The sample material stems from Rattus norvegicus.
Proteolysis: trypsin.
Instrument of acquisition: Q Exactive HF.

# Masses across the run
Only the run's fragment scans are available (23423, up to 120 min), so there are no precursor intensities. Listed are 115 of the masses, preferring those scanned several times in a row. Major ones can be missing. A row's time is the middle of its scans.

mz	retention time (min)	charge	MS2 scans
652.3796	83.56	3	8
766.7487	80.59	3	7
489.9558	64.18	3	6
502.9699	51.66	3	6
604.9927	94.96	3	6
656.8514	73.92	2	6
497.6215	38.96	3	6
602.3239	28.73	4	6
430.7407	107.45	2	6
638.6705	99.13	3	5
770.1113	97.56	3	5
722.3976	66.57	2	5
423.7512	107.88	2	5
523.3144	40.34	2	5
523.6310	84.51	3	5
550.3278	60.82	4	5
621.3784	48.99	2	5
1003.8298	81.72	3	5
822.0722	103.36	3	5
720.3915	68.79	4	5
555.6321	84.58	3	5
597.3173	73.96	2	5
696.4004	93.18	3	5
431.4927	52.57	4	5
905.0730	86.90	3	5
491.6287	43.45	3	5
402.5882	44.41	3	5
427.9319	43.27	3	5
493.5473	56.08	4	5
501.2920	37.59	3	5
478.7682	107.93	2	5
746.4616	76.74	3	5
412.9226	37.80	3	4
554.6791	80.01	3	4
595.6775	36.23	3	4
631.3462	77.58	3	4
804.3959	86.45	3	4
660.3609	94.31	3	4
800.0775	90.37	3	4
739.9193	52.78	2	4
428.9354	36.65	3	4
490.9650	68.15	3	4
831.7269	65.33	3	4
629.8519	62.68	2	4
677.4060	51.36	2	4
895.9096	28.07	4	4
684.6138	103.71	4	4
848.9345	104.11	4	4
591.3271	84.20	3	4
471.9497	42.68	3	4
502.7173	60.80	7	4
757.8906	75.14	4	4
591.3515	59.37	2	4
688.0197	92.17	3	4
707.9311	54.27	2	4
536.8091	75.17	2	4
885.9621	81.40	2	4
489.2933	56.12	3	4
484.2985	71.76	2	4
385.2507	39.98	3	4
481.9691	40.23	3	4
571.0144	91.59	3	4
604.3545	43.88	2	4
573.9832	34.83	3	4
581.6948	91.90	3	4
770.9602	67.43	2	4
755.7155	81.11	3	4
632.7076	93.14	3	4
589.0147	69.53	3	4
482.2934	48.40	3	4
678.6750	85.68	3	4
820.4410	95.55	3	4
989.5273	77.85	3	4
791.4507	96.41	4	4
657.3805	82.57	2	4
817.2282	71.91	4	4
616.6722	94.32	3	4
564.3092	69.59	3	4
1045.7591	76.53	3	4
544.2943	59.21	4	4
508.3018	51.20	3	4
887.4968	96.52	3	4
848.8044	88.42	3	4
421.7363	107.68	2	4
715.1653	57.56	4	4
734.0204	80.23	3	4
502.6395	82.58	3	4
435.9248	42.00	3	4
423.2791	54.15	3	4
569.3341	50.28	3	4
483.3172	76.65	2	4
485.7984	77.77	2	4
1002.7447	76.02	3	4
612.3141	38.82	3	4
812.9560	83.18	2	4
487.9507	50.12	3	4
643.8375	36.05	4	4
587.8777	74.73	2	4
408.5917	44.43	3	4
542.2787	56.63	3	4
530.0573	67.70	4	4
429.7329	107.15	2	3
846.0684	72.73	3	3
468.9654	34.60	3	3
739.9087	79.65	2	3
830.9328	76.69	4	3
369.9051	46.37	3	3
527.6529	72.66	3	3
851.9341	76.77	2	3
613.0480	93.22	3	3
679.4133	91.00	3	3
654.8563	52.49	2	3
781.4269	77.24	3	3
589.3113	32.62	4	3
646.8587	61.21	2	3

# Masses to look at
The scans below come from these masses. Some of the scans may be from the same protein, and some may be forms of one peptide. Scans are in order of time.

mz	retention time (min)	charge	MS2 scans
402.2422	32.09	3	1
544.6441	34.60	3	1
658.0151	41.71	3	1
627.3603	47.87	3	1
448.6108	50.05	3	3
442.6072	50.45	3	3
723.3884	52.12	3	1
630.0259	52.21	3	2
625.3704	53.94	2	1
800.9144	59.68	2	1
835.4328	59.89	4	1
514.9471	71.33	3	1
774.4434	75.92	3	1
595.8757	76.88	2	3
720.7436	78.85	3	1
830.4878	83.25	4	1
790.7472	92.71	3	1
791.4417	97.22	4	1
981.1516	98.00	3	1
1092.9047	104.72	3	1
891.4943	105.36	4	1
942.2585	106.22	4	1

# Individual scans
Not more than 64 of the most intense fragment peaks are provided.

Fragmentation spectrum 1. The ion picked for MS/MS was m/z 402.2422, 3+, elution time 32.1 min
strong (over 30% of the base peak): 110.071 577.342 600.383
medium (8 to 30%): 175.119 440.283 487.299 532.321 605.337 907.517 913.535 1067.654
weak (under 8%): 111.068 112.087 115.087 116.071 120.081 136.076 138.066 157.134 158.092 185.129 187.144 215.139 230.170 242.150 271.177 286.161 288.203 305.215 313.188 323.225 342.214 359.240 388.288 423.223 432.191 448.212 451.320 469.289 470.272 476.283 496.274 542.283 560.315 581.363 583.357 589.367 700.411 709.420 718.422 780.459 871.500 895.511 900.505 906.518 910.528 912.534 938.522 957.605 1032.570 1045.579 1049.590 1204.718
What each peak is: y1 +R (175.12); y2 +L (288.20); y3 +A (359.24); y4 +Q (487.30); y5 +L (600.38); b2 +[+304.2071]-YH (605.34); b3 +L (718.42); y1-NH3 (158.09); y2-NH3 (271.18); y3-NH3 (342.21); y4-H2O (469.29); y4-NH3 (470.27); y5-NH3 (583.36); b3-H2O (700.41); a1 (440.28); a2 (577.34); prec (1204.72); int(AL-CO) (157.13); int(AL) (185.13); int(LQ) (242.15); int(LQA) (313.19); imm(H) (110.07); imm(R-NH3) (112.09); imm(Y) (136.08); tag ion (305.22)
Rank 1: [+304.2071]-YHLQALR
Confidence: secure
Source protein: Anaphase-promoting complex subunit 1 (Anapc1, A6HQ36)

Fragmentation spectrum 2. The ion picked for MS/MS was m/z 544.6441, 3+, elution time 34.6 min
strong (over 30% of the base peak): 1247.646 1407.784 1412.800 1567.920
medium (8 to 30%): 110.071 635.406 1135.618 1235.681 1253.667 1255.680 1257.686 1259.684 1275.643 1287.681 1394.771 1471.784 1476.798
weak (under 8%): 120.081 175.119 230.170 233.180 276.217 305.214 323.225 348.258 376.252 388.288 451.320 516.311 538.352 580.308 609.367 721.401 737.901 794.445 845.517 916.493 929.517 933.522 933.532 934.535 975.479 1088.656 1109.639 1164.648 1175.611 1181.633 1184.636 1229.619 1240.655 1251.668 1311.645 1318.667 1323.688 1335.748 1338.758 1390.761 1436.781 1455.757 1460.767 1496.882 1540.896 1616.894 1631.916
What each peak is: y1 +K[+304.2071] (451.32); y2 +S (538.35); y3 +P (635.41); y7 (1109.64); b1 +[+304.2071]-A (376.25); b3 +M[+15.9949]G (580.31); b3-CH4SO (516.31); b6-CH4SO (933.52); a1 (348.26); prec (1631.92); imm(F) (120.08); tag ion (305.21)
Rank 1: [+304.2071]-AM[+15.9949]GFNRPSK[+304.2071]
Confidence: probable
Source protein: RNA helicase (Ddx19b, A0A8I6GAE6)

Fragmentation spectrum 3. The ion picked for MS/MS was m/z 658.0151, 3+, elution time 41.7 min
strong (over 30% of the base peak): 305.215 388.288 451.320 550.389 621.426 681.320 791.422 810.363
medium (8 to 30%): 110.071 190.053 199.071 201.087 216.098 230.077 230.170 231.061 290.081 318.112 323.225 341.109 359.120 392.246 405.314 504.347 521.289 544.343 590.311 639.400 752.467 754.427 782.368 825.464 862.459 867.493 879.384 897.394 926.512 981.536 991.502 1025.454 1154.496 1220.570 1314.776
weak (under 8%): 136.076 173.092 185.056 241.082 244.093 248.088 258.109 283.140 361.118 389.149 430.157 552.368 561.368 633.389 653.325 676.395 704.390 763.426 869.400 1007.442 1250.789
What each peak is: y1 +K[+304.2071] (451.32); y2 +V (550.39); y3 +A (621.43); y4 +M (752.47); y5 +D (867.49); y6 +N (981.54); b2 +DD (231.06); b3 +Q (359.12); b4 +K[+304.2071] (791.42); b5 +A (862.46); b6 +E (991.50); b8 +ND (1220.57); b3-H2O (341.11); a4 (763.43); int(DMA) (318.11); int(NDM) (361.12); int(AEND) (430.16); int(K[+304.2071]AE) (633.39); int(DQK[+304.2071]) (676.40); tag ion (305.22)
Rank 1: DDQK[+304.2071]AENDMAVK[+304.2071]
Confidence: secure
Source protein: Calmodulin-regulated spectrin-associated protein 2 (Camsap2, D4AEC2)

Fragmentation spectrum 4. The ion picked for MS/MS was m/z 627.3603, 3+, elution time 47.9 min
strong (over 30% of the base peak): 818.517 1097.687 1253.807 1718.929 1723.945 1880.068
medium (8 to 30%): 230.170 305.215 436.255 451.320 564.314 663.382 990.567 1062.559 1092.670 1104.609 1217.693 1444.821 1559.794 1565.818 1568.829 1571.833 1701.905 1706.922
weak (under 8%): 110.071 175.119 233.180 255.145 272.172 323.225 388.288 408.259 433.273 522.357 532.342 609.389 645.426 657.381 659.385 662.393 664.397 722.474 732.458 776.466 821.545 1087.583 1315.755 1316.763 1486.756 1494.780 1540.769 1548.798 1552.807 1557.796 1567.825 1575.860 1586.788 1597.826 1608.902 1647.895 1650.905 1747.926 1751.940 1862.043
What each peak is: y1 +R (175.12); y2 +P (272.17); y5 +GGK[+304.2071] (818.52); y7 +GN[+0.9840] (990.57); y8 +N (1104.61); y9 +L (1217.69); y10 +V (1316.76); y11 +Q (1444.82); b1 +[+304.2071]-M (436.26); b2 +Q (564.31); b3 +V (663.38); b4 +L (776.47); b7 +NGN[+0.9840] (1062.56); b10 +GGK[+304.2071] (1608.90); y2-NH3 (255.15); y8-NH3 (1087.58); a1 (408.26); prec (1880.07); tag ion (305.22)
Rank 1: [+304.2071]-MQVLNGN[+0.9840]GGK[+304.2071]PR
Confidence: secure
Source protein: Connector enhancer of kinase suppressor of ras 2 (Cnksr2, Q9Z1T4)

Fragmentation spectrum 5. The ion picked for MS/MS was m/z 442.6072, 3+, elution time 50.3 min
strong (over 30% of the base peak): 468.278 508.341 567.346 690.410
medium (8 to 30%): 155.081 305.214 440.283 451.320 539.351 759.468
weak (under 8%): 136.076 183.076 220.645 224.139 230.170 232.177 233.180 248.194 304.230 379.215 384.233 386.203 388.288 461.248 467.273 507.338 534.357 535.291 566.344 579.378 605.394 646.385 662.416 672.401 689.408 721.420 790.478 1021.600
What each peak is: y1 +K[+304.2071] (451.32); y2 +G (508.34); y3 +A (579.38); y4 +T[-18.0106] (662.42); y5 +P (759.47); b1 +[+304.2071]-Y (468.28); b2 +V (567.35); b3-H2O (646.39); a1 (440.28); a2 (539.35); int(T[-18.0106]A) (155.08); imm(Y) (136.08); tag ion (305.21)
Rank 1: [+304.2071]-YVPT[-18.0106]AGK[+304.2071]
Confidence: probable
Source protein: Synaptotagmin-1 (Syt1, P21707) (or a close relative)

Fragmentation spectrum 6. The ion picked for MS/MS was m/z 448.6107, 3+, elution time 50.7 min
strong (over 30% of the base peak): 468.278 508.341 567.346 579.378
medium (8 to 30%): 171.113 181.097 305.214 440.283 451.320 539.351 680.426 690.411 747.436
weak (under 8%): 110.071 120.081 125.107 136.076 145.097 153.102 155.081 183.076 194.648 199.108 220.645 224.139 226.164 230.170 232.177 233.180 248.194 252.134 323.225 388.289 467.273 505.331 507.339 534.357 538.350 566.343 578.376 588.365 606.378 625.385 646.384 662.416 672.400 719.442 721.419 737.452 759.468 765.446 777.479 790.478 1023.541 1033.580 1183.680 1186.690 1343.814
Compared with scan 5, the neutral mass is about 18.01 Da heavier. The peaks in common include that scan's b1, b2, y1, y2 and y3. Moved by the same mass: scan 5's y4 to 680.43, y5 to 777.48.
What each peak is: y1 +K[+304.2071] (451.32); y1++ (226.16); y2 +G (508.34); y3 +A (579.38); y4 +T (680.43); y5 +P (777.48); b1 +[+304.2071]-Y (468.28); b2 +V (567.35); b4 +PT (765.45); y4-H2O (662.42); y5-H2O (759.47); b3-H2O (646.38); b4-H2O (747.44); a1 (440.28); a2 (539.35); a4 (737.45); prec (1343.81); int(PT-CO) (171.11); int(PT-H2O) (181.10); int(PT) (199.11); imm(Y) (136.08); tag ion (305.21)
Rank 1: [+304.2071]-YVPTAGK[+304.2071]
Confidence: secure
Source protein: Synaptotagmin-1 (Syt1, P21707) (or a close relative)

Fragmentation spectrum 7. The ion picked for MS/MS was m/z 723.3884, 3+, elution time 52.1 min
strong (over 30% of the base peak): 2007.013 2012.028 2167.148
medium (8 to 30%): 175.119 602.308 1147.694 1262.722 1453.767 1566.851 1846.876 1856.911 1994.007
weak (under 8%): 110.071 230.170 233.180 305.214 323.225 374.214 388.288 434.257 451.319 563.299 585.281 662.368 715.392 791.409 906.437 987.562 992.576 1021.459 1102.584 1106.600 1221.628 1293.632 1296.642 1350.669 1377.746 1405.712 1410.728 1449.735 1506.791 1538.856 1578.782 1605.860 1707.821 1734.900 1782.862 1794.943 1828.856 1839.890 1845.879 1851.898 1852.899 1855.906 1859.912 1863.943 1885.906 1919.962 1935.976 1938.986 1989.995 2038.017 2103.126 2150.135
What each peak is: y1 +R (175.12); y3 +AQ (374.21); y5 +PM (602.31); y6 +I (715.39); y7 +K[+304.2071] (1147.69); y8 +D (1262.72); y9 +D (1377.75); y10 +E (1506.79); y11 +V (1605.86); y12 +E (1734.90); b1 +[+304.2071]-E (434.26); b2 +E (563.30); b3 +V (662.37); b4 +E (791.41); b5 +D (906.44); b6 +D (1021.46); b7 +K[+304.2071] (1453.77); b8 +I (1566.85); b10 +PM (1794.94); y5-NH3 (585.28); a8 (1538.86); tag ion (305.21)
Rank 1: [+304.2071]-EEVEDDK[+304.2071]IPMAQR
Confidence: secure
Source protein: C-Jun-amino-terminal kinase-interacting protein 3 (Mapk8ip3, E9PSK7)

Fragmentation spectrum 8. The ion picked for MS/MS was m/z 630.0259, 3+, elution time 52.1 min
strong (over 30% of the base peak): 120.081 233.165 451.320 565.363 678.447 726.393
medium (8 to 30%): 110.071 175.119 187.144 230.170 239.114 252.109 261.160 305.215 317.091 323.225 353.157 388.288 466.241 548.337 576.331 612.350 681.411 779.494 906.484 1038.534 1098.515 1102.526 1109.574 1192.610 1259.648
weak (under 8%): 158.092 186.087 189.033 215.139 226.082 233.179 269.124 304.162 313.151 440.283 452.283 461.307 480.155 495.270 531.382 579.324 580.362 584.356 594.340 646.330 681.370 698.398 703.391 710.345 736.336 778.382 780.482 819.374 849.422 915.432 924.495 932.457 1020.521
What each peak is: y1 +K[+304.2071] (451.32); y2 +N (565.36); y3 +L (678.45); y4 +T (779.49); b2 +FL (261.16); b5 +ITH (612.35); b6 +N (726.39); b8 +PT (924.50); b9 +N (1038.53); b10 +A (1109.57); y2-NH3 (548.34); b5-H2O (594.34); b8-H2O (906.48); b9-H2O (1020.52); b11-H2O (1192.61); a2 (233.17); a5 (584.36); a6 (698.40); int(NA-CO) (158.09); int(NA) (186.09); int(IT-CO) (187.14); int(IT) (215.14); int(TH) (239.11); int(HN) (252.11); int(NPT) (313.15); int(THN) (353.16); int(ITHN) (466.24); imm(H) (110.07); imm(F) (120.08); tag ion (305.22)
Rank 1: FLITHNPTNATLNK[+304.2071]
Confidence: secure
Source protein: Protein tyrosine phosphatase type IVA 1 (Ptp4a1, Q78EG7) (or a close relative)

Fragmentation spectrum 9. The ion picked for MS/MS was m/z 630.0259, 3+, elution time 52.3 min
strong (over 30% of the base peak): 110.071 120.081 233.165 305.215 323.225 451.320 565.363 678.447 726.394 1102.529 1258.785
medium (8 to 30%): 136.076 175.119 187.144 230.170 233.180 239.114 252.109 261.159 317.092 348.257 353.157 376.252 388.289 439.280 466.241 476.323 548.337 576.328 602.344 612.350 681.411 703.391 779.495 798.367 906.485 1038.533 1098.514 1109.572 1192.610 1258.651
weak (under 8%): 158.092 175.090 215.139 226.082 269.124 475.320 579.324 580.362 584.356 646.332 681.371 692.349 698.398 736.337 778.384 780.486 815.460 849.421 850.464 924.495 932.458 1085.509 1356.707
The same precursor as scan 8 and at about the same time. Recurring here: that scan's b6, b8, b9, b10, y1, y2, y3 and y4.
What each peak is: y1 +K[+304.2071] (451.32); y2 +N (565.36); y3 +L (678.45); y4 +T (779.50); b2 +FL (261.16); b5 +ITH (612.35); b6 +N (726.39); b8 +PT (924.50); b9 +N (1038.53); b10 +A (1109.57); y2-NH3 (548.34); b8-H2O (906.49); b11-H2O (1192.61); a2 (233.17); a5 (584.36); a6 (698.40); int(IT-CO) (187.14); int(IT) (215.14); int(TH) (239.11); int(HN) (252.11); int(THN) (353.16); int(ITHN) (466.24); imm(H) (110.07); imm(F) (120.08); tag ion (305.22)
Rank 1: FLITHNPTNATLNK[+304.2071]
Confidence: secure
Source protein: Protein tyrosine phosphatase type IVA 1 (Ptp4a1, Q78EG7) (or a close relative)

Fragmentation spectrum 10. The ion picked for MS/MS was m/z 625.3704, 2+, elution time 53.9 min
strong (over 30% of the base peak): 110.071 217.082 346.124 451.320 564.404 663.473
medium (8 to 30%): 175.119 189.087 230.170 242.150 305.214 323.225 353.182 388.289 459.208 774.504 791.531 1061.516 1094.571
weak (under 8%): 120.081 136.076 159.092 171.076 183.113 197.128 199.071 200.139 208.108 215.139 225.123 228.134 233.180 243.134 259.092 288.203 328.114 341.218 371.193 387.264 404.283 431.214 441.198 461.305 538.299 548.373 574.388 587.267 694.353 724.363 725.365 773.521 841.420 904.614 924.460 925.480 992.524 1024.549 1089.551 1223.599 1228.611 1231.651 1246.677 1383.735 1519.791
What each peak is: y1 +K[+304.2071] (451.32); y2 +I (564.40); y3 +V (663.47); y4 +Q (791.53); y5 +L (904.61); b2 +SE (217.08); b3 +E (346.12); b4 +L (459.21); b5 +Q (587.27); y4-H2O (773.52); y4-NH3 (774.50); b2-H2O (199.07); b3-H2O (328.11); b4-H2O (441.20); a2 (189.09); a4 (431.21); int(QV-CO) (200.14); int(EL-CO) (215.14); int(EL-H2O) (225.12); int(QV) (228.13); int(LQ) (242.15); int(EL) (243.13); int(EE) (259.09); int(LQV) (341.22); int(ELQ-H2O) (353.18); int(ELQ) (371.19); tag ion (305.21)
Rank 1: SEELQVIK[+304.2071]
Confidence: secure
Source protein: von Willebrand factor A domain-containing protein 8 (Vwa8, A0A0G2K3W1)

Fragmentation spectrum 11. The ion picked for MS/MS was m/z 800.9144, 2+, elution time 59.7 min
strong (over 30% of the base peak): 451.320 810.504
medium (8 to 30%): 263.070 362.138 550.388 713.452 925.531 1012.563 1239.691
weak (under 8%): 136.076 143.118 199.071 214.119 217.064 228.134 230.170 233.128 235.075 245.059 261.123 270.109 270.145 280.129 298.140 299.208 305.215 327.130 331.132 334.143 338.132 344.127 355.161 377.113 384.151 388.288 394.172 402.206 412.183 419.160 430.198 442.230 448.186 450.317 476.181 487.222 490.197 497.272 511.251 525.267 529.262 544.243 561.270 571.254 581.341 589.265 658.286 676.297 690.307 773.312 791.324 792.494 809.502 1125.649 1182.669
What each peak is: y1 +K[+304.2071] (451.32); y2 +V (550.39); y3 +Y (713.45); y4 +P (810.50); y5 +D (925.53); y6 +S (1012.56); y7 +L (1125.65); y8 +G (1182.67); y9 +G (1239.69); b2 +M[+15.9949]D (263.07); b3 +V (362.14); b4 +G (419.16); b5 +G (476.18); b6 +L (589.27); b7 +S (676.30); b8 +D (791.32); y4-H2O (792.49); b2-CH4SO (199.07); b2-H2O (245.06); b3-CH4SO (298.14); b3-H2O (344.13); b4-CH4SO (355.16); b5-CH4SO (412.18); b6-CH4SO (525.27); b6-H2O (571.25); b7-H2O (658.29); b8-H2O (773.31); a2 (235.08); a3 (334.14); a5 (448.19); a6 (561.27); int(VGG) (214.12); int(GGL) (228.13); int(PY-CO) (233.13); int(PY) (261.12); imm(Y) (136.08); tag ion (305.22)
Rank 1: M[+15.9949]DVGGLSDPYVK[+304.2071]
Confidence: secure
Source protein: Synaptotagmin-1 (Syt1, P21707) (or a close relative)

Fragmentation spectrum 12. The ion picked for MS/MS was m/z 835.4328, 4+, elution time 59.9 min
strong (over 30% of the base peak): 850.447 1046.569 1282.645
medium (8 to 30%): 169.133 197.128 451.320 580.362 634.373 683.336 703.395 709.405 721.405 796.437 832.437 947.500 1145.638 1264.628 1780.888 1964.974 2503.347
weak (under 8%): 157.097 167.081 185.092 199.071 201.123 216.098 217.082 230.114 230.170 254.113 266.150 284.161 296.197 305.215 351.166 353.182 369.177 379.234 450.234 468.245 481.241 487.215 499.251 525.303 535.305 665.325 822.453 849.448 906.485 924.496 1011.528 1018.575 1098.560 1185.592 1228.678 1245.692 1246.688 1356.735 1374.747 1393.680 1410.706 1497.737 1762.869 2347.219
What each peak is: y1 +K[+304.2071] (451.32); y2 +E (580.36); y3 +E (709.41); y4 +S (796.44); y5 +Q (924.50); y6 +S (1011.53); y7 +S (1098.56); y8 +S (1185.59); y9 +P (1282.65); y10 +Q (1410.71); y11 +S (1497.74); y14 +PSV (1780.89); y16 +PS (1964.97); b2 +[+304.2071]-TE (535.31); b3 +V (634.37); b4 +S (721.41); b5 +E (850.45); b6 +P (947.50); b7 +V (1046.57); b8 +V (1145.64); b9 +T (1246.69); b10 +Q (1374.75); y5-H2O (906.49); y9-H2O (1264.63); y10-NH3 (1393.68); y14-H2O (1762.87); b4-H2O (703.40); b5-H2O (832.44); b9-H2O (1228.68); b10-H2O (1356.74); a5 (822.45); a7 (1018.58); int(PS-CO) (157.10); int(PS-H2O) (167.08); int(PV-CO) (169.13); int(PS) (185.09); int(PV) (197.13); int(SE-H2O) (199.07); int(VT) (201.12); int(SQ) (216.10); int(SE) (217.08); int(TQ) (230.11); int(PSV-H2O) (266.15); int(PSV) (284.16); int(PVV) (296.20); int(PSPS) (369.18); int(PSPSV) (468.25); int(PSSSQ) (487.22); int(PSVSQ) (499.25); int(PVVTQ) (525.30); tag ion (305.22)
Rank 1: [+304.2071]-TEVSEPVVTQPSPSVSQPSSSQSEEK[+304.2071]
Confidence: secure
Source protein: AN1-type zinc finger protein 5 (Zfand5, B5DF11)

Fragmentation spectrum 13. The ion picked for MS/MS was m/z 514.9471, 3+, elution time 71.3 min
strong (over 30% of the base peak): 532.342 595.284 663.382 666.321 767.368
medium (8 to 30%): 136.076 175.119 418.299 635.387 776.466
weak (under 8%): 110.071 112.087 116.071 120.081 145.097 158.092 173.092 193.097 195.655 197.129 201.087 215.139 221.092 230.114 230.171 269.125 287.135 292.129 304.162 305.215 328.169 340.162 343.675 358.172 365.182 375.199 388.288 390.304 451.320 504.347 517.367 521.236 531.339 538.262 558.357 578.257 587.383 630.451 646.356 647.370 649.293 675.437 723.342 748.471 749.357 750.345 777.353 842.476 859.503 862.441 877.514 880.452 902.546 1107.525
What each peak is: y1 +R (175.12); y2 +E (304.16); y3 +A (375.20); y4 +Y (538.26); y5 +G (595.28); y6 +A (666.32); y7 +T (767.37); y8 +L (880.45); b1 +[+304.2071]-I (418.30); b2 +N (532.34); b3 +M (663.38); b4 +L (776.47); b5 +T (877.51); y1-NH3 (158.09); y2-NH3 (287.14); y3-NH3 (358.17); y4-NH3 (521.24); y5-NH3 (578.26); y6-NH3 (649.29); y7-H2O (749.36); y7-NH3 (750.35); y8-H2O (862.44); y10-H2O (1107.53); b3-NH3 (646.36); b5-H2O (859.50); a1 (390.30); a2 (504.35); a3 (635.39); a4 (748.47); int(TA-CO) (145.10); int(TA) (173.09); int(GY-CO) (193.10); int(LT-H2O) (197.13); int(AE) (201.09); int(LT) (215.14); int(GY) (221.09); int(TAG) (230.11); int(AGY) (292.13); imm(R-NH3) (112.09); imm(Y) (136.08); tag ion (305.22)
Rank 1: [+304.2071]-INMLTAGYAER
Confidence: secure
Source protein: Connector enhancer of kinase suppressor of ras 2 (Cnksr2, Q9Z1T4)

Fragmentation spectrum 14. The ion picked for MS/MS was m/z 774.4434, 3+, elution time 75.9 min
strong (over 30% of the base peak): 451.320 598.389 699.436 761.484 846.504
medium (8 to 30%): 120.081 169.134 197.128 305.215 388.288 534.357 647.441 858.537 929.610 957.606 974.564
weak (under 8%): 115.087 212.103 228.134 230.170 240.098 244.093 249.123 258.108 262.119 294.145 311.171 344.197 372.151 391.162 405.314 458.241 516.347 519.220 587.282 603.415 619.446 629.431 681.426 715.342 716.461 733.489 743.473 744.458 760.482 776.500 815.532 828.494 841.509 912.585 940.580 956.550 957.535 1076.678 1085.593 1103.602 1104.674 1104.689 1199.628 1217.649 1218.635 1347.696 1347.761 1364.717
What each peak is: y1 +K[+304.2071] (451.32); y2 +F (598.39); y3 +T (699.44); y4 +F (846.50); y5 +Q (974.56); y6 +E (1103.60); y7 +N (1217.65); y8 +F (1364.72); b2 +K[+304.2071]T (534.36); b3 +L (647.44); b4 +N (761.48); b5 +P (858.54); b6 +V (957.61); b7 +F (1104.67); b9 +NE (1347.76); y3-H2O (681.43); y4-H2O (828.49); y5-H2O (956.55); y5-NH3 (957.54); y6-H2O (1085.59); y7-H2O (1199.63); y8-NH3 (1347.70); b2-H2O (516.35); b3-H2O (629.43); b4-H2O (743.47); b4-NH3 (744.46); b5-NH3 (841.51); b6-NH3 (940.58); a1 (405.31); a3 (619.45); a4 (733.49); a6 (929.61); a7 (1076.68); int(PV-CO) (169.13); int(PV) (197.13); int(NP) (212.10); int(LN) (228.13); int(EQ-H2O) (240.10); int(NE) (244.09); int(FT) (249.12); int(EQ) (258.11); int(FN) (262.12); int(NPV) (311.17); int(PVF) (344.20); int(NEQ) (372.15); int(FNE) (391.16); int(NPVF) (458.24); int(FNEQ) (519.22); int(PVFNE) (587.28); int(PVFNEQ) (715.34); imm(F) (120.08); tag ion (305.22)
Rank 1: K[+304.2071]TLNPVFNEQFTFK[+304.2071]
Confidence: favoured
Lower-ranked matches: [+304.2071]-KTLNPVFNEQFTFK[+304.2071] - outside chance
Source protein: Synaptotagmin-1 (Syt1, P21707)

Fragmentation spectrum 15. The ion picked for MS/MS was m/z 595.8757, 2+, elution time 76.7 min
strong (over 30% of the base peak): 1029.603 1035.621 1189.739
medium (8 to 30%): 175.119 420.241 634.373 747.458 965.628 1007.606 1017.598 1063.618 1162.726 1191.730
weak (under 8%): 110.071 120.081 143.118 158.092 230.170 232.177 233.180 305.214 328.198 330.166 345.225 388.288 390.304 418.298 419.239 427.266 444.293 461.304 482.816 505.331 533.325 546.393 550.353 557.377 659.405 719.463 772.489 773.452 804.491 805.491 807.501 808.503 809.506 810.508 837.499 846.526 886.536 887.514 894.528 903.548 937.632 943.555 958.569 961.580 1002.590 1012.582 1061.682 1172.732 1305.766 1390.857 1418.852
What each peak is: y1 +R (175.12); y3 +GL (345.23); y4 +V (444.29); y5 +I (557.38); y7 +SE (773.45); b1 +[+304.2071]-L (418.30); b2 +S (505.33); b3 +E (634.37); b4 +I (747.46); b5 +V (846.53); b6 +G (903.55); y1-NH3 (158.09); y3-NH3 (328.20); y4-NH3 (427.27); a1 (390.30); a4 (719.46); tag ion (305.21)
Rank 1: [+304.2071]-LSEIVGLR
Confidence: probable
Source protein: Leucine zipper tumor suppressor family member 3 (Lzts3, G3V8V8)

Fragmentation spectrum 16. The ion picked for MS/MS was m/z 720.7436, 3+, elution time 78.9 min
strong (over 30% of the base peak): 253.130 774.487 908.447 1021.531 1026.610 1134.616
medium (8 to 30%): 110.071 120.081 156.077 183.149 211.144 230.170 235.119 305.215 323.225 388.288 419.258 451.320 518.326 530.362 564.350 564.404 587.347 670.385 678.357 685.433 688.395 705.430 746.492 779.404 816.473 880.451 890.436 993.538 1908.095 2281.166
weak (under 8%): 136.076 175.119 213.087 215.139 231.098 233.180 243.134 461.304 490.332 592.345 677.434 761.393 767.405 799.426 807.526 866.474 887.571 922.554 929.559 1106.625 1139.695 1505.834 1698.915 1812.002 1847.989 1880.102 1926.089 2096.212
What each peak is: y1 +H (156.08); y2 +P (253.13); y3 +K[+304.2071] (685.43); y4 +M (816.47); y5 +I (929.56); y6 +P (1026.61); y7 +L (1139.70); b1 +[+304.2071]-N (419.26); b2 +V (518.33); b3 +C[+57.0215] (678.36); b4 +T (779.40); b5 +E (908.45); b6 +L (1021.53); b7 +L (1134.62); b11 (1908.10); y2-H2O (235.12); b4-H2O (761.39); b5-H2O (890.44); a2 (490.33); a5 (880.45); a6 (993.54); a7 (1106.63); a11 (1880.10); int(LP-CO) (183.15); int(LP) (211.14); int(TE-H2O) (213.09); int(EL-CO) (215.14); int(TE) (231.10); int(EL) (243.13); int(K[+304.2071]P) (530.36); int(MK[+304.2071]) (564.35); int(IMK[+304.2071]) (677.43); int(PIMK[+304.2071]) (774.49); imm(H) (110.07); tag ion (305.22)
Rank 1: [+304.2071]-NVC[+57.0215]TELLPIMK[+304.2071]PH
Confidence: secure
Source protein: Carbonyl reductase [NADPH] 3 (Cbr3, B2GV72)

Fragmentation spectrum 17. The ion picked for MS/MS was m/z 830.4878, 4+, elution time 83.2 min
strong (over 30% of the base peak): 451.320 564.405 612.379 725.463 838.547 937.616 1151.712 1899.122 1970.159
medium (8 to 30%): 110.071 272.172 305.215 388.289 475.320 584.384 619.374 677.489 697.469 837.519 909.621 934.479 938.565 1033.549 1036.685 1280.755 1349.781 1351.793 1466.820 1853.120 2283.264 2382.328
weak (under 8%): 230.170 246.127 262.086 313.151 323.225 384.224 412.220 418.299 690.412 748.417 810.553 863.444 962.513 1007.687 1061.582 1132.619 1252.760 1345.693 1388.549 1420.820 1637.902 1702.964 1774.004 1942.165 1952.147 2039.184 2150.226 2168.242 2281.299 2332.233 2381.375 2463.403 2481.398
What each peak is: y1 +K[+304.2071] (451.32); y2 +L (564.41); y3 +I (677.49); y4 +C[+57.0215] (837.52); y5 +T (938.57); y9 (1349.78); y10 +A (1420.82); y11 +K[+304.2071] (1853.12); y13 +AD (2039.18); y15 +DE (2283.26); y16 +V (2382.33); y17 +V (2481.40); b1 +[+304.2071]-L (418.30); b2 +G (475.32); b3 +H (612.38); b4 +I (725.46); b5 +L (838.55); b6 +V (937.62); b7 +V (1036.69); b8 +D (1151.71); b9 +E (1280.76); b10 +A (1351.79); b11 +D (1466.82); b12 +K[+304.2071] (1899.12); b13 +A (1970.16); b15 +PT (2168.24); b17 +NV (2381.38); b13-H2O (1952.15); a3 (584.38); a4 (697.47); a5 (810.55); a6 (909.62); a9 (1252.76); a13 (1942.17); int(TC[+57.0215]) (262.09); int(PTN) (313.15); int(PTNV) (412.22); int(ADK[+304.2071]) (619.37); int(ADK[+304.2071]A) (690.41); int(EADK[+304.2071]) (748.42); imm(H) (110.07); tag ion (305.22)
Rank 1: [+304.2071]-LGHILVVDEADK[+304.2071]APTNVTC[+57.0215]ILK[+304.2071]
Confidence: secure
Source protein: von Willebrand factor A domain-containing protein 8 (Vwa8, A0A0G2K3W1)

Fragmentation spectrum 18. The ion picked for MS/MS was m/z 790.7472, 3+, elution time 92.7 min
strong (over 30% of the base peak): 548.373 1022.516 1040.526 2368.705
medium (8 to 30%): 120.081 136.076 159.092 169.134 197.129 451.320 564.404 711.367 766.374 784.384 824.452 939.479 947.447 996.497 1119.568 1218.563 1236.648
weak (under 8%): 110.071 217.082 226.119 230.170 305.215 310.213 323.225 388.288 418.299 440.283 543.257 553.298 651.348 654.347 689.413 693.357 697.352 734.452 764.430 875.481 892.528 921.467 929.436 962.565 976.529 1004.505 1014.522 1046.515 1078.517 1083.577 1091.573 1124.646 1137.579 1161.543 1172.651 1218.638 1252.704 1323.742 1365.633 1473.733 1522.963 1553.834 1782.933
What each peak is: y1 +K[+304.2071] (451.32); y2 +P (548.37); y3 +W (734.45); y5 +GT (892.53); b4 (697.35); b5 +S (784.38); b6 +Y (947.45); b7 +V (1046.52); b8 +D (1161.54); b9 +G (1218.56); b10 +F (1365.63); y9-NH3++ (654.35); b5-H2O (766.37); b6-H2O (929.44); imm(F) (120.08); imm(Y) (136.08); imm(W) (159.09); tag ion (305.22)
Rank 1: [+304.2071]-SSSMSYVDGFIGTWPK[+304.2071]
Confidence: secure
Source protein: Calmodulin-regulated spectrin-associated protein 2 (Camsap2, D4AEC2)

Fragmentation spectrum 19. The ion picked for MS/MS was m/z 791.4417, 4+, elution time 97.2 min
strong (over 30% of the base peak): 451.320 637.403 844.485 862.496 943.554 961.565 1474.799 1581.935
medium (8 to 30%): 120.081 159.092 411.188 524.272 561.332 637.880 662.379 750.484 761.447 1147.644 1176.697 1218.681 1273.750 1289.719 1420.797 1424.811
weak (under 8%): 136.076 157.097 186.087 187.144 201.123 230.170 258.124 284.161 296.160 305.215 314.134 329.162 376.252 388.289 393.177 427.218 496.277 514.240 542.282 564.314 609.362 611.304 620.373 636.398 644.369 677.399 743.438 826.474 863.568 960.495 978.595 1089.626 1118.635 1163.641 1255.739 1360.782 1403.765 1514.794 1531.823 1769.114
What each peak is: y1 +K[+304.2071] (451.32); y2 +W (637.40); y3 +I (750.48); y4 +L (863.57); y5 +D (978.60); y7 +PT (1176.70); y8 +P (1273.75); y9 +S (1360.78); b1 +[+304.2071]-A (376.25); b3 +GQ (561.33); b4 +T (662.38); b5 +V (761.45); b6 +T (862.50); b7 +V (961.57); b8 +W (1147.64); b9 +A (1218.68); b10 +A (1289.72); b11 +N (1403.77); b12 +A (1474.80); b13 +G (1531.82); y2-NH3 (620.37); y8-H2O (1255.74); b4-H2O (644.37); b5-H2O (743.44); b6-H2O (844.49); b7-H2O (943.55); b13-NH3 (1514.79); int(GV) (157.10); int(GQ) (186.09); int(TV) (201.12); int(WA) (258.12); int(PPT) (296.16); int(PTD) (314.13); int(WAA) (329.16); int(PPTD) (411.19); int(PTDL) (427.22); int(PPTDL) (524.27); imm(W) (159.09); tag ion (305.22)
Rank 1: [+304.2071]-AGQTVTVWAANAGVTASPPTDLIWK[+304.2071]
Confidence: secure
Source protein: Lamin-B1 (Lmnb1, P70615)

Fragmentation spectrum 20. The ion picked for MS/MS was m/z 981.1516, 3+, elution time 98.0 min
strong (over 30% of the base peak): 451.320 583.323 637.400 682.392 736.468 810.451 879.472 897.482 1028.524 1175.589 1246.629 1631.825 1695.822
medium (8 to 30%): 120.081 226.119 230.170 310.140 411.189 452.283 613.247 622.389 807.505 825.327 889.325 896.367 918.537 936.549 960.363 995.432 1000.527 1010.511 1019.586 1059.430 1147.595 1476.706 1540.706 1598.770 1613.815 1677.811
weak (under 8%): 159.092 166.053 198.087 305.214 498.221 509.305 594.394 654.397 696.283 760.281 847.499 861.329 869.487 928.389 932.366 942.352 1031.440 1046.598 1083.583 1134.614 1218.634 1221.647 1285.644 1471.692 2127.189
What each peak is: y1 +K[+304.2071] (451.32); y2 +W (637.40); y3 +V (736.47); y4 +A (807.51); y5 +E (936.55); y6 +M[+15.9949] (1083.58); y8 +SD (1285.64); y11 +PDT (1598.77); y12 +P (1695.82); b1 +[+304.2071]-F (452.28); b2 +M (583.32); b3 +V (682.39); b4 +Q (810.45); b5 +S (897.48); b6 +M (1028.52); b7 +F (1175.59); b8 +A (1246.63); y5-H2O (918.54); y6-CH4SO (1019.59); y7-CH4SO (1134.61); y8-CH4SO (1221.65); y12-CH4SO (1631.83); y12-H2O (1677.81); b5-H2O (879.47); b6-H2O (1010.51); a3 (654.40); a5 (869.49); a6 (1000.53); a7 (1147.60); a8 (1218.63); int(PPD) (310.14); int(PPDT) (411.19); int(PPDTS) (498.22); int(PPDTSD) (613.25); imm(F) (120.08); imm(W) (159.09); tag ion (305.21)
Rank 1: [+304.2071]-FMVQSMFAPPDTSDM[+15.9949]EAVWK[+304.2071]
Confidence: secure
Source protein: Vesicle-associated membrane protein-associated protein B (Vapb, Q9Z269)

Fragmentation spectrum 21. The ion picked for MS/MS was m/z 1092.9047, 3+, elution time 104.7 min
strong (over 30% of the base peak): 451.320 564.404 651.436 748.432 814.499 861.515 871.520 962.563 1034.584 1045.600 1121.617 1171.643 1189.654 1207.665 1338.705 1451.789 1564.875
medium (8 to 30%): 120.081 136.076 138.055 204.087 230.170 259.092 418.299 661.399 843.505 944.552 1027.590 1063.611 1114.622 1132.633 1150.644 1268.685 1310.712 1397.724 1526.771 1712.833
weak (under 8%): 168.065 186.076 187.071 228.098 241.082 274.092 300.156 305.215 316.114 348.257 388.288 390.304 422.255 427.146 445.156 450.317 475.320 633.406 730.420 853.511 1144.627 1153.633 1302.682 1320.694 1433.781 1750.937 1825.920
What each peak is: y1 +K[+304.2071] (451.32); y2 +L (564.40); y3 +S (651.44); y4 +Y (814.50); y5 +G (871.52); y6 +Y (1034.58); y7 +S (1121.62); y8 +F (1268.69); y9 +E (1397.72); y10 +E (1526.77); y12 +GE (1712.83); y13 +L (1825.92); b1 +[+304.2071]-I (418.30); b2 +G (475.32); b3 +W (661.40); b4 +S (748.43); b5 +L (861.52); b6 +T (962.56); b7 +T (1063.61); b8 +S (1150.64); b9 +G (1207.67); b10 +M (1338.71); b11 +L (1451.79); b12 +L (1564.88); b14 +GE (1750.94); y5-H2O (853.51); b4-H2O (730.42); b5-H2O (843.51); b6-H2O (944.55); b7-H2O (1045.60); b8-H2O (1132.63); b9-H2O (1189.65); b10-H2O (1320.69); b11-H2O (1433.78); a1 (390.30); a3 (633.41); a10 (1310.71); int(GE) (187.07); int(EE-H2O) (241.08); int(EE) (259.09); int(LGE) (300.16); int(GEE) (316.11); int(GEEE) (445.16); imm(F) (120.08); imm(Y) (136.08); tag ion (305.22)
Rank 1: [+304.2071]-IGWSLTTSGMLLGEEEFSYGYSLK[+304.2071]
Confidence: secure
Source protein: Heterogeneous nuclear ribonucleoprotein U (Hnrnpu, Q6IMY8)

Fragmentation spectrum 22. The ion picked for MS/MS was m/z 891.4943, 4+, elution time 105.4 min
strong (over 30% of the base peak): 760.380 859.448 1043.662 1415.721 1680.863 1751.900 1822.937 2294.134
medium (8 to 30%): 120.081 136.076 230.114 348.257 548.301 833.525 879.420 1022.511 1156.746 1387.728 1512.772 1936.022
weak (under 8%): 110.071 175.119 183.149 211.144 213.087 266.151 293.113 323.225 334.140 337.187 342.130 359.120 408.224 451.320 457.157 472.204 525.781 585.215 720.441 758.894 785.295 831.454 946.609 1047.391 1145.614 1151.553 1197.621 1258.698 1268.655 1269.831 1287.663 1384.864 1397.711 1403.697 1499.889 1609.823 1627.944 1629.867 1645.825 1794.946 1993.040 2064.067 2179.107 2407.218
What each peak is: y1 +R (175.12); y6 (720.44); y7 +L (833.53); y8 +I (946.61); y9 +P (1043.66); y10 +L (1156.75); y11 +L (1269.83); y12 +D (1384.86); y13 +D (1499.89); y15 +GA (1627.94); b10 (1287.66); b11 +Q (1415.72); b12 +P (1512.77); b13 +P (1609.82); b14 +A (1680.86); b15 +A (1751.90); b16 +A (1822.94); b17 +I (1936.02); b18 +G (1993.04); b19 +A (2064.07); b20 +D (2179.11); b21 +D (2294.13); b22 +L (2407.22); b11-H2O (1397.71); b30-NH3++ (1629.87); a1 (348.26); a11 (1387.73); a16 (1794.95); int(LP-CO) (183.15); int(LP) (211.14); int(PPA) (266.15); int(PPAA) (337.19); int(GADD) (359.12); int(PPAAA) (408.22); imm(F) (120.08)
Rank 1: [+304.2071]-AQEARPEGGSQPPAAAIGADDLLPILSFVVLR
Confidence: secure
Source protein: Similar to chromosome 16 open reading frame 7 (Predicted), isoform CRA_a (Vps9d1, A6IZX4)

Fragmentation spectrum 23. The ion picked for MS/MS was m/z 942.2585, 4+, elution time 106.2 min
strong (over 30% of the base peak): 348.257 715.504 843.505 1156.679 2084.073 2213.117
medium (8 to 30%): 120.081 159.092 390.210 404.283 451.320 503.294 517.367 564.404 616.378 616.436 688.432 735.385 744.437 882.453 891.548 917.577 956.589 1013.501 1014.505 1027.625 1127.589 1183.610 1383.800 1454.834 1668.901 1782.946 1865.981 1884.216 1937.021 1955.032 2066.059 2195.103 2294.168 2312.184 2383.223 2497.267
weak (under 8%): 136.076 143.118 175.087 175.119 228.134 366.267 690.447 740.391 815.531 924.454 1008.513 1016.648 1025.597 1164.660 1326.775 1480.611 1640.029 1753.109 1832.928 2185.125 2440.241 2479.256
What each peak is: y1 +R (175.12); y3 +NT (390.21); y4 +I (503.29); y5 +L (616.38); y6 +Q (744.44); y7 +V (843.51); y8 +I (956.59); y9 +A (1027.63); y10 +E (1156.68); y12 +GI (1326.78); y13 +G (1383.80); y14 +A (1454.83); b1 +[+304.2071]-V (404.28); b2 +I (517.37); b3 +V (616.44); b4 +V (715.50); b5 +W[+15.9949] (917.58); b6 +V (1016.65); b12 (1668.90); b13 +N (1782.95); b15 +TA (1955.03); b16 +E (2084.07); b17 +E (2213.12); b18 +V (2312.18); b19 +A (2383.22); b20 +G (2440.24); b21 +G (2497.27); b14-H2O (1865.98); b15-H2O (1937.02); b16-H2O (2066.06); b17-H2O (2195.10); b18-H2O (2294.17); b19-NH3++ (1183.61); b21-H2O (2479.26); a17 (2185.13); int(VQ) (228.13); imm(W) (159.09)
Rank 1: [+304.2071]-VIVVW[+15.9949]VGTNNHENTAEEVAGGIEAIVQLINTR
Confidence: probable
Source protein: Platelet-activating factor acetylhydrolase IB subunit alpha2 (Pafah1b2, O35264)

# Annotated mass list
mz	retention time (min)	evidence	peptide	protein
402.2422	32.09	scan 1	[+304.2071]-YHLQALR	Anapc1
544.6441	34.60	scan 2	[+304.2071]-AM[+15.9949]GFNRPSK[+304.2071]	Ddx19b
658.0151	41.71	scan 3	DDQK[+304.2071]AENDMAVK[+304.2071]	Camsap2
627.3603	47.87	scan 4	[+304.2071]-MQVLNGN[+0.9840]GGK[+304.2071]PR	Cnksr2
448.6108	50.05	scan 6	[+304.2071]-YVPTAGK[+304.2071]	Syt1 (or a close relative)
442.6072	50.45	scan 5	[+304.2071]-YVPT[-18.0106]AGK[+304.2071]	Syt1 (or a close relative)
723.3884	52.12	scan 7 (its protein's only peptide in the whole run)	[+304.2071]-EEVEDDK[+304.2071]IPMAQR	Mapk8ip3 (rests on one peptide)
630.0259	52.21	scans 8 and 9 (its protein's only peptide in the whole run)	FLITHNPTNATLNK[+304.2071]	Ptp4a1 (or a close relative) (rests on one peptide)
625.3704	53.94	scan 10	SEELQVIK[+304.2071]	Vwa8
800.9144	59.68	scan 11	M[+15.9949]DVGGLSDPYVK[+304.2071]	Syt1 (or a close relative)
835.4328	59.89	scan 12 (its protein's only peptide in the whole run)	[+304.2071]-TEVSEPVVTQPSPSVSQPSSSQSEEK[+304.2071]	Zfand5 (rests on one peptide)
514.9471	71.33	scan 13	[+304.2071]-INMLTAGYAER	Cnksr2
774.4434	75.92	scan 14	K[+304.2071]TLNPVFNEQFTFK[+304.2071] (site uncertain)	Syt1
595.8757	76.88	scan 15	[+304.2071]-LSEIVGLR	Lzts3
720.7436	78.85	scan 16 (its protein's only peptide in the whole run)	[+304.2071]-NVC[+57.0215]TELLPIMK[+304.2071]PH	Cbr3 (rests on one peptide)
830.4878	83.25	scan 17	[+304.2071]-LGHILVVDEADK[+304.2071]APTNVTC[+57.0215]ILK[+304.2071]	Vwa8
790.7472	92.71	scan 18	[+304.2071]-SSSMSYVDGFIGTWPK[+304.2071]	Camsap2
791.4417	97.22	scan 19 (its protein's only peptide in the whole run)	[+304.2071]-AGQTVTVWAANAGVTASPPTDLIWK[+304.2071]	Lmnb1 (rests on one peptide)
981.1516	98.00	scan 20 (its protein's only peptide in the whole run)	[+304.2071]-FMVQSMFAPPDTSDM[+15.9949]EAVWK[+304.2071]	Vapb (rests on one peptide)
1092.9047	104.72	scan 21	[+304.2071]-IGWSLTTSGMLLGEEEFSYGYSLK[+304.2071]	Hnrnpu
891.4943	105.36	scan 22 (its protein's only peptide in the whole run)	[+304.2071]-AQEARPEGGSQPPAAAIGADDLLPILSFVVLR	Vps9d1 (rests on one peptide)
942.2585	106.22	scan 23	[+304.2071]-VIVVW[+15.9949]VGTNNHENTAEEVAGGIEAIVQLINTR	Pafah1b2

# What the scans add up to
- Scans 3 and 18: 2 peptides of Calmodulin-regulated spectrin-associated protein 2 (Camsap2, D4AEC2). These scans cover residues 400-415 and 1148-1159 of its 1470 residues.
- Scans 4 and 13: 2 peptides of Connector enhancer of kinase suppressor of ras 2 (Cnksr2, Q9Z1T4). These scans cover residues 664-674 and 832-843 of its 1032 residues.
- Scans 5, 6, 11 and 14: 3 peptides of Synaptotagmin-1 (Syt1, P21707). These scans cover residues 200-213, 282-288 and 302-313 of its 421 residues. 2 of the peptides could also come from a close relative.
- Scans 10 and 17: 2 peptides of von Willebrand factor A domain-containing protein 8 (Vwa8, A0A0G2K3W1). These scans cover residues 613-620 and 839-860 of its 1905 residues.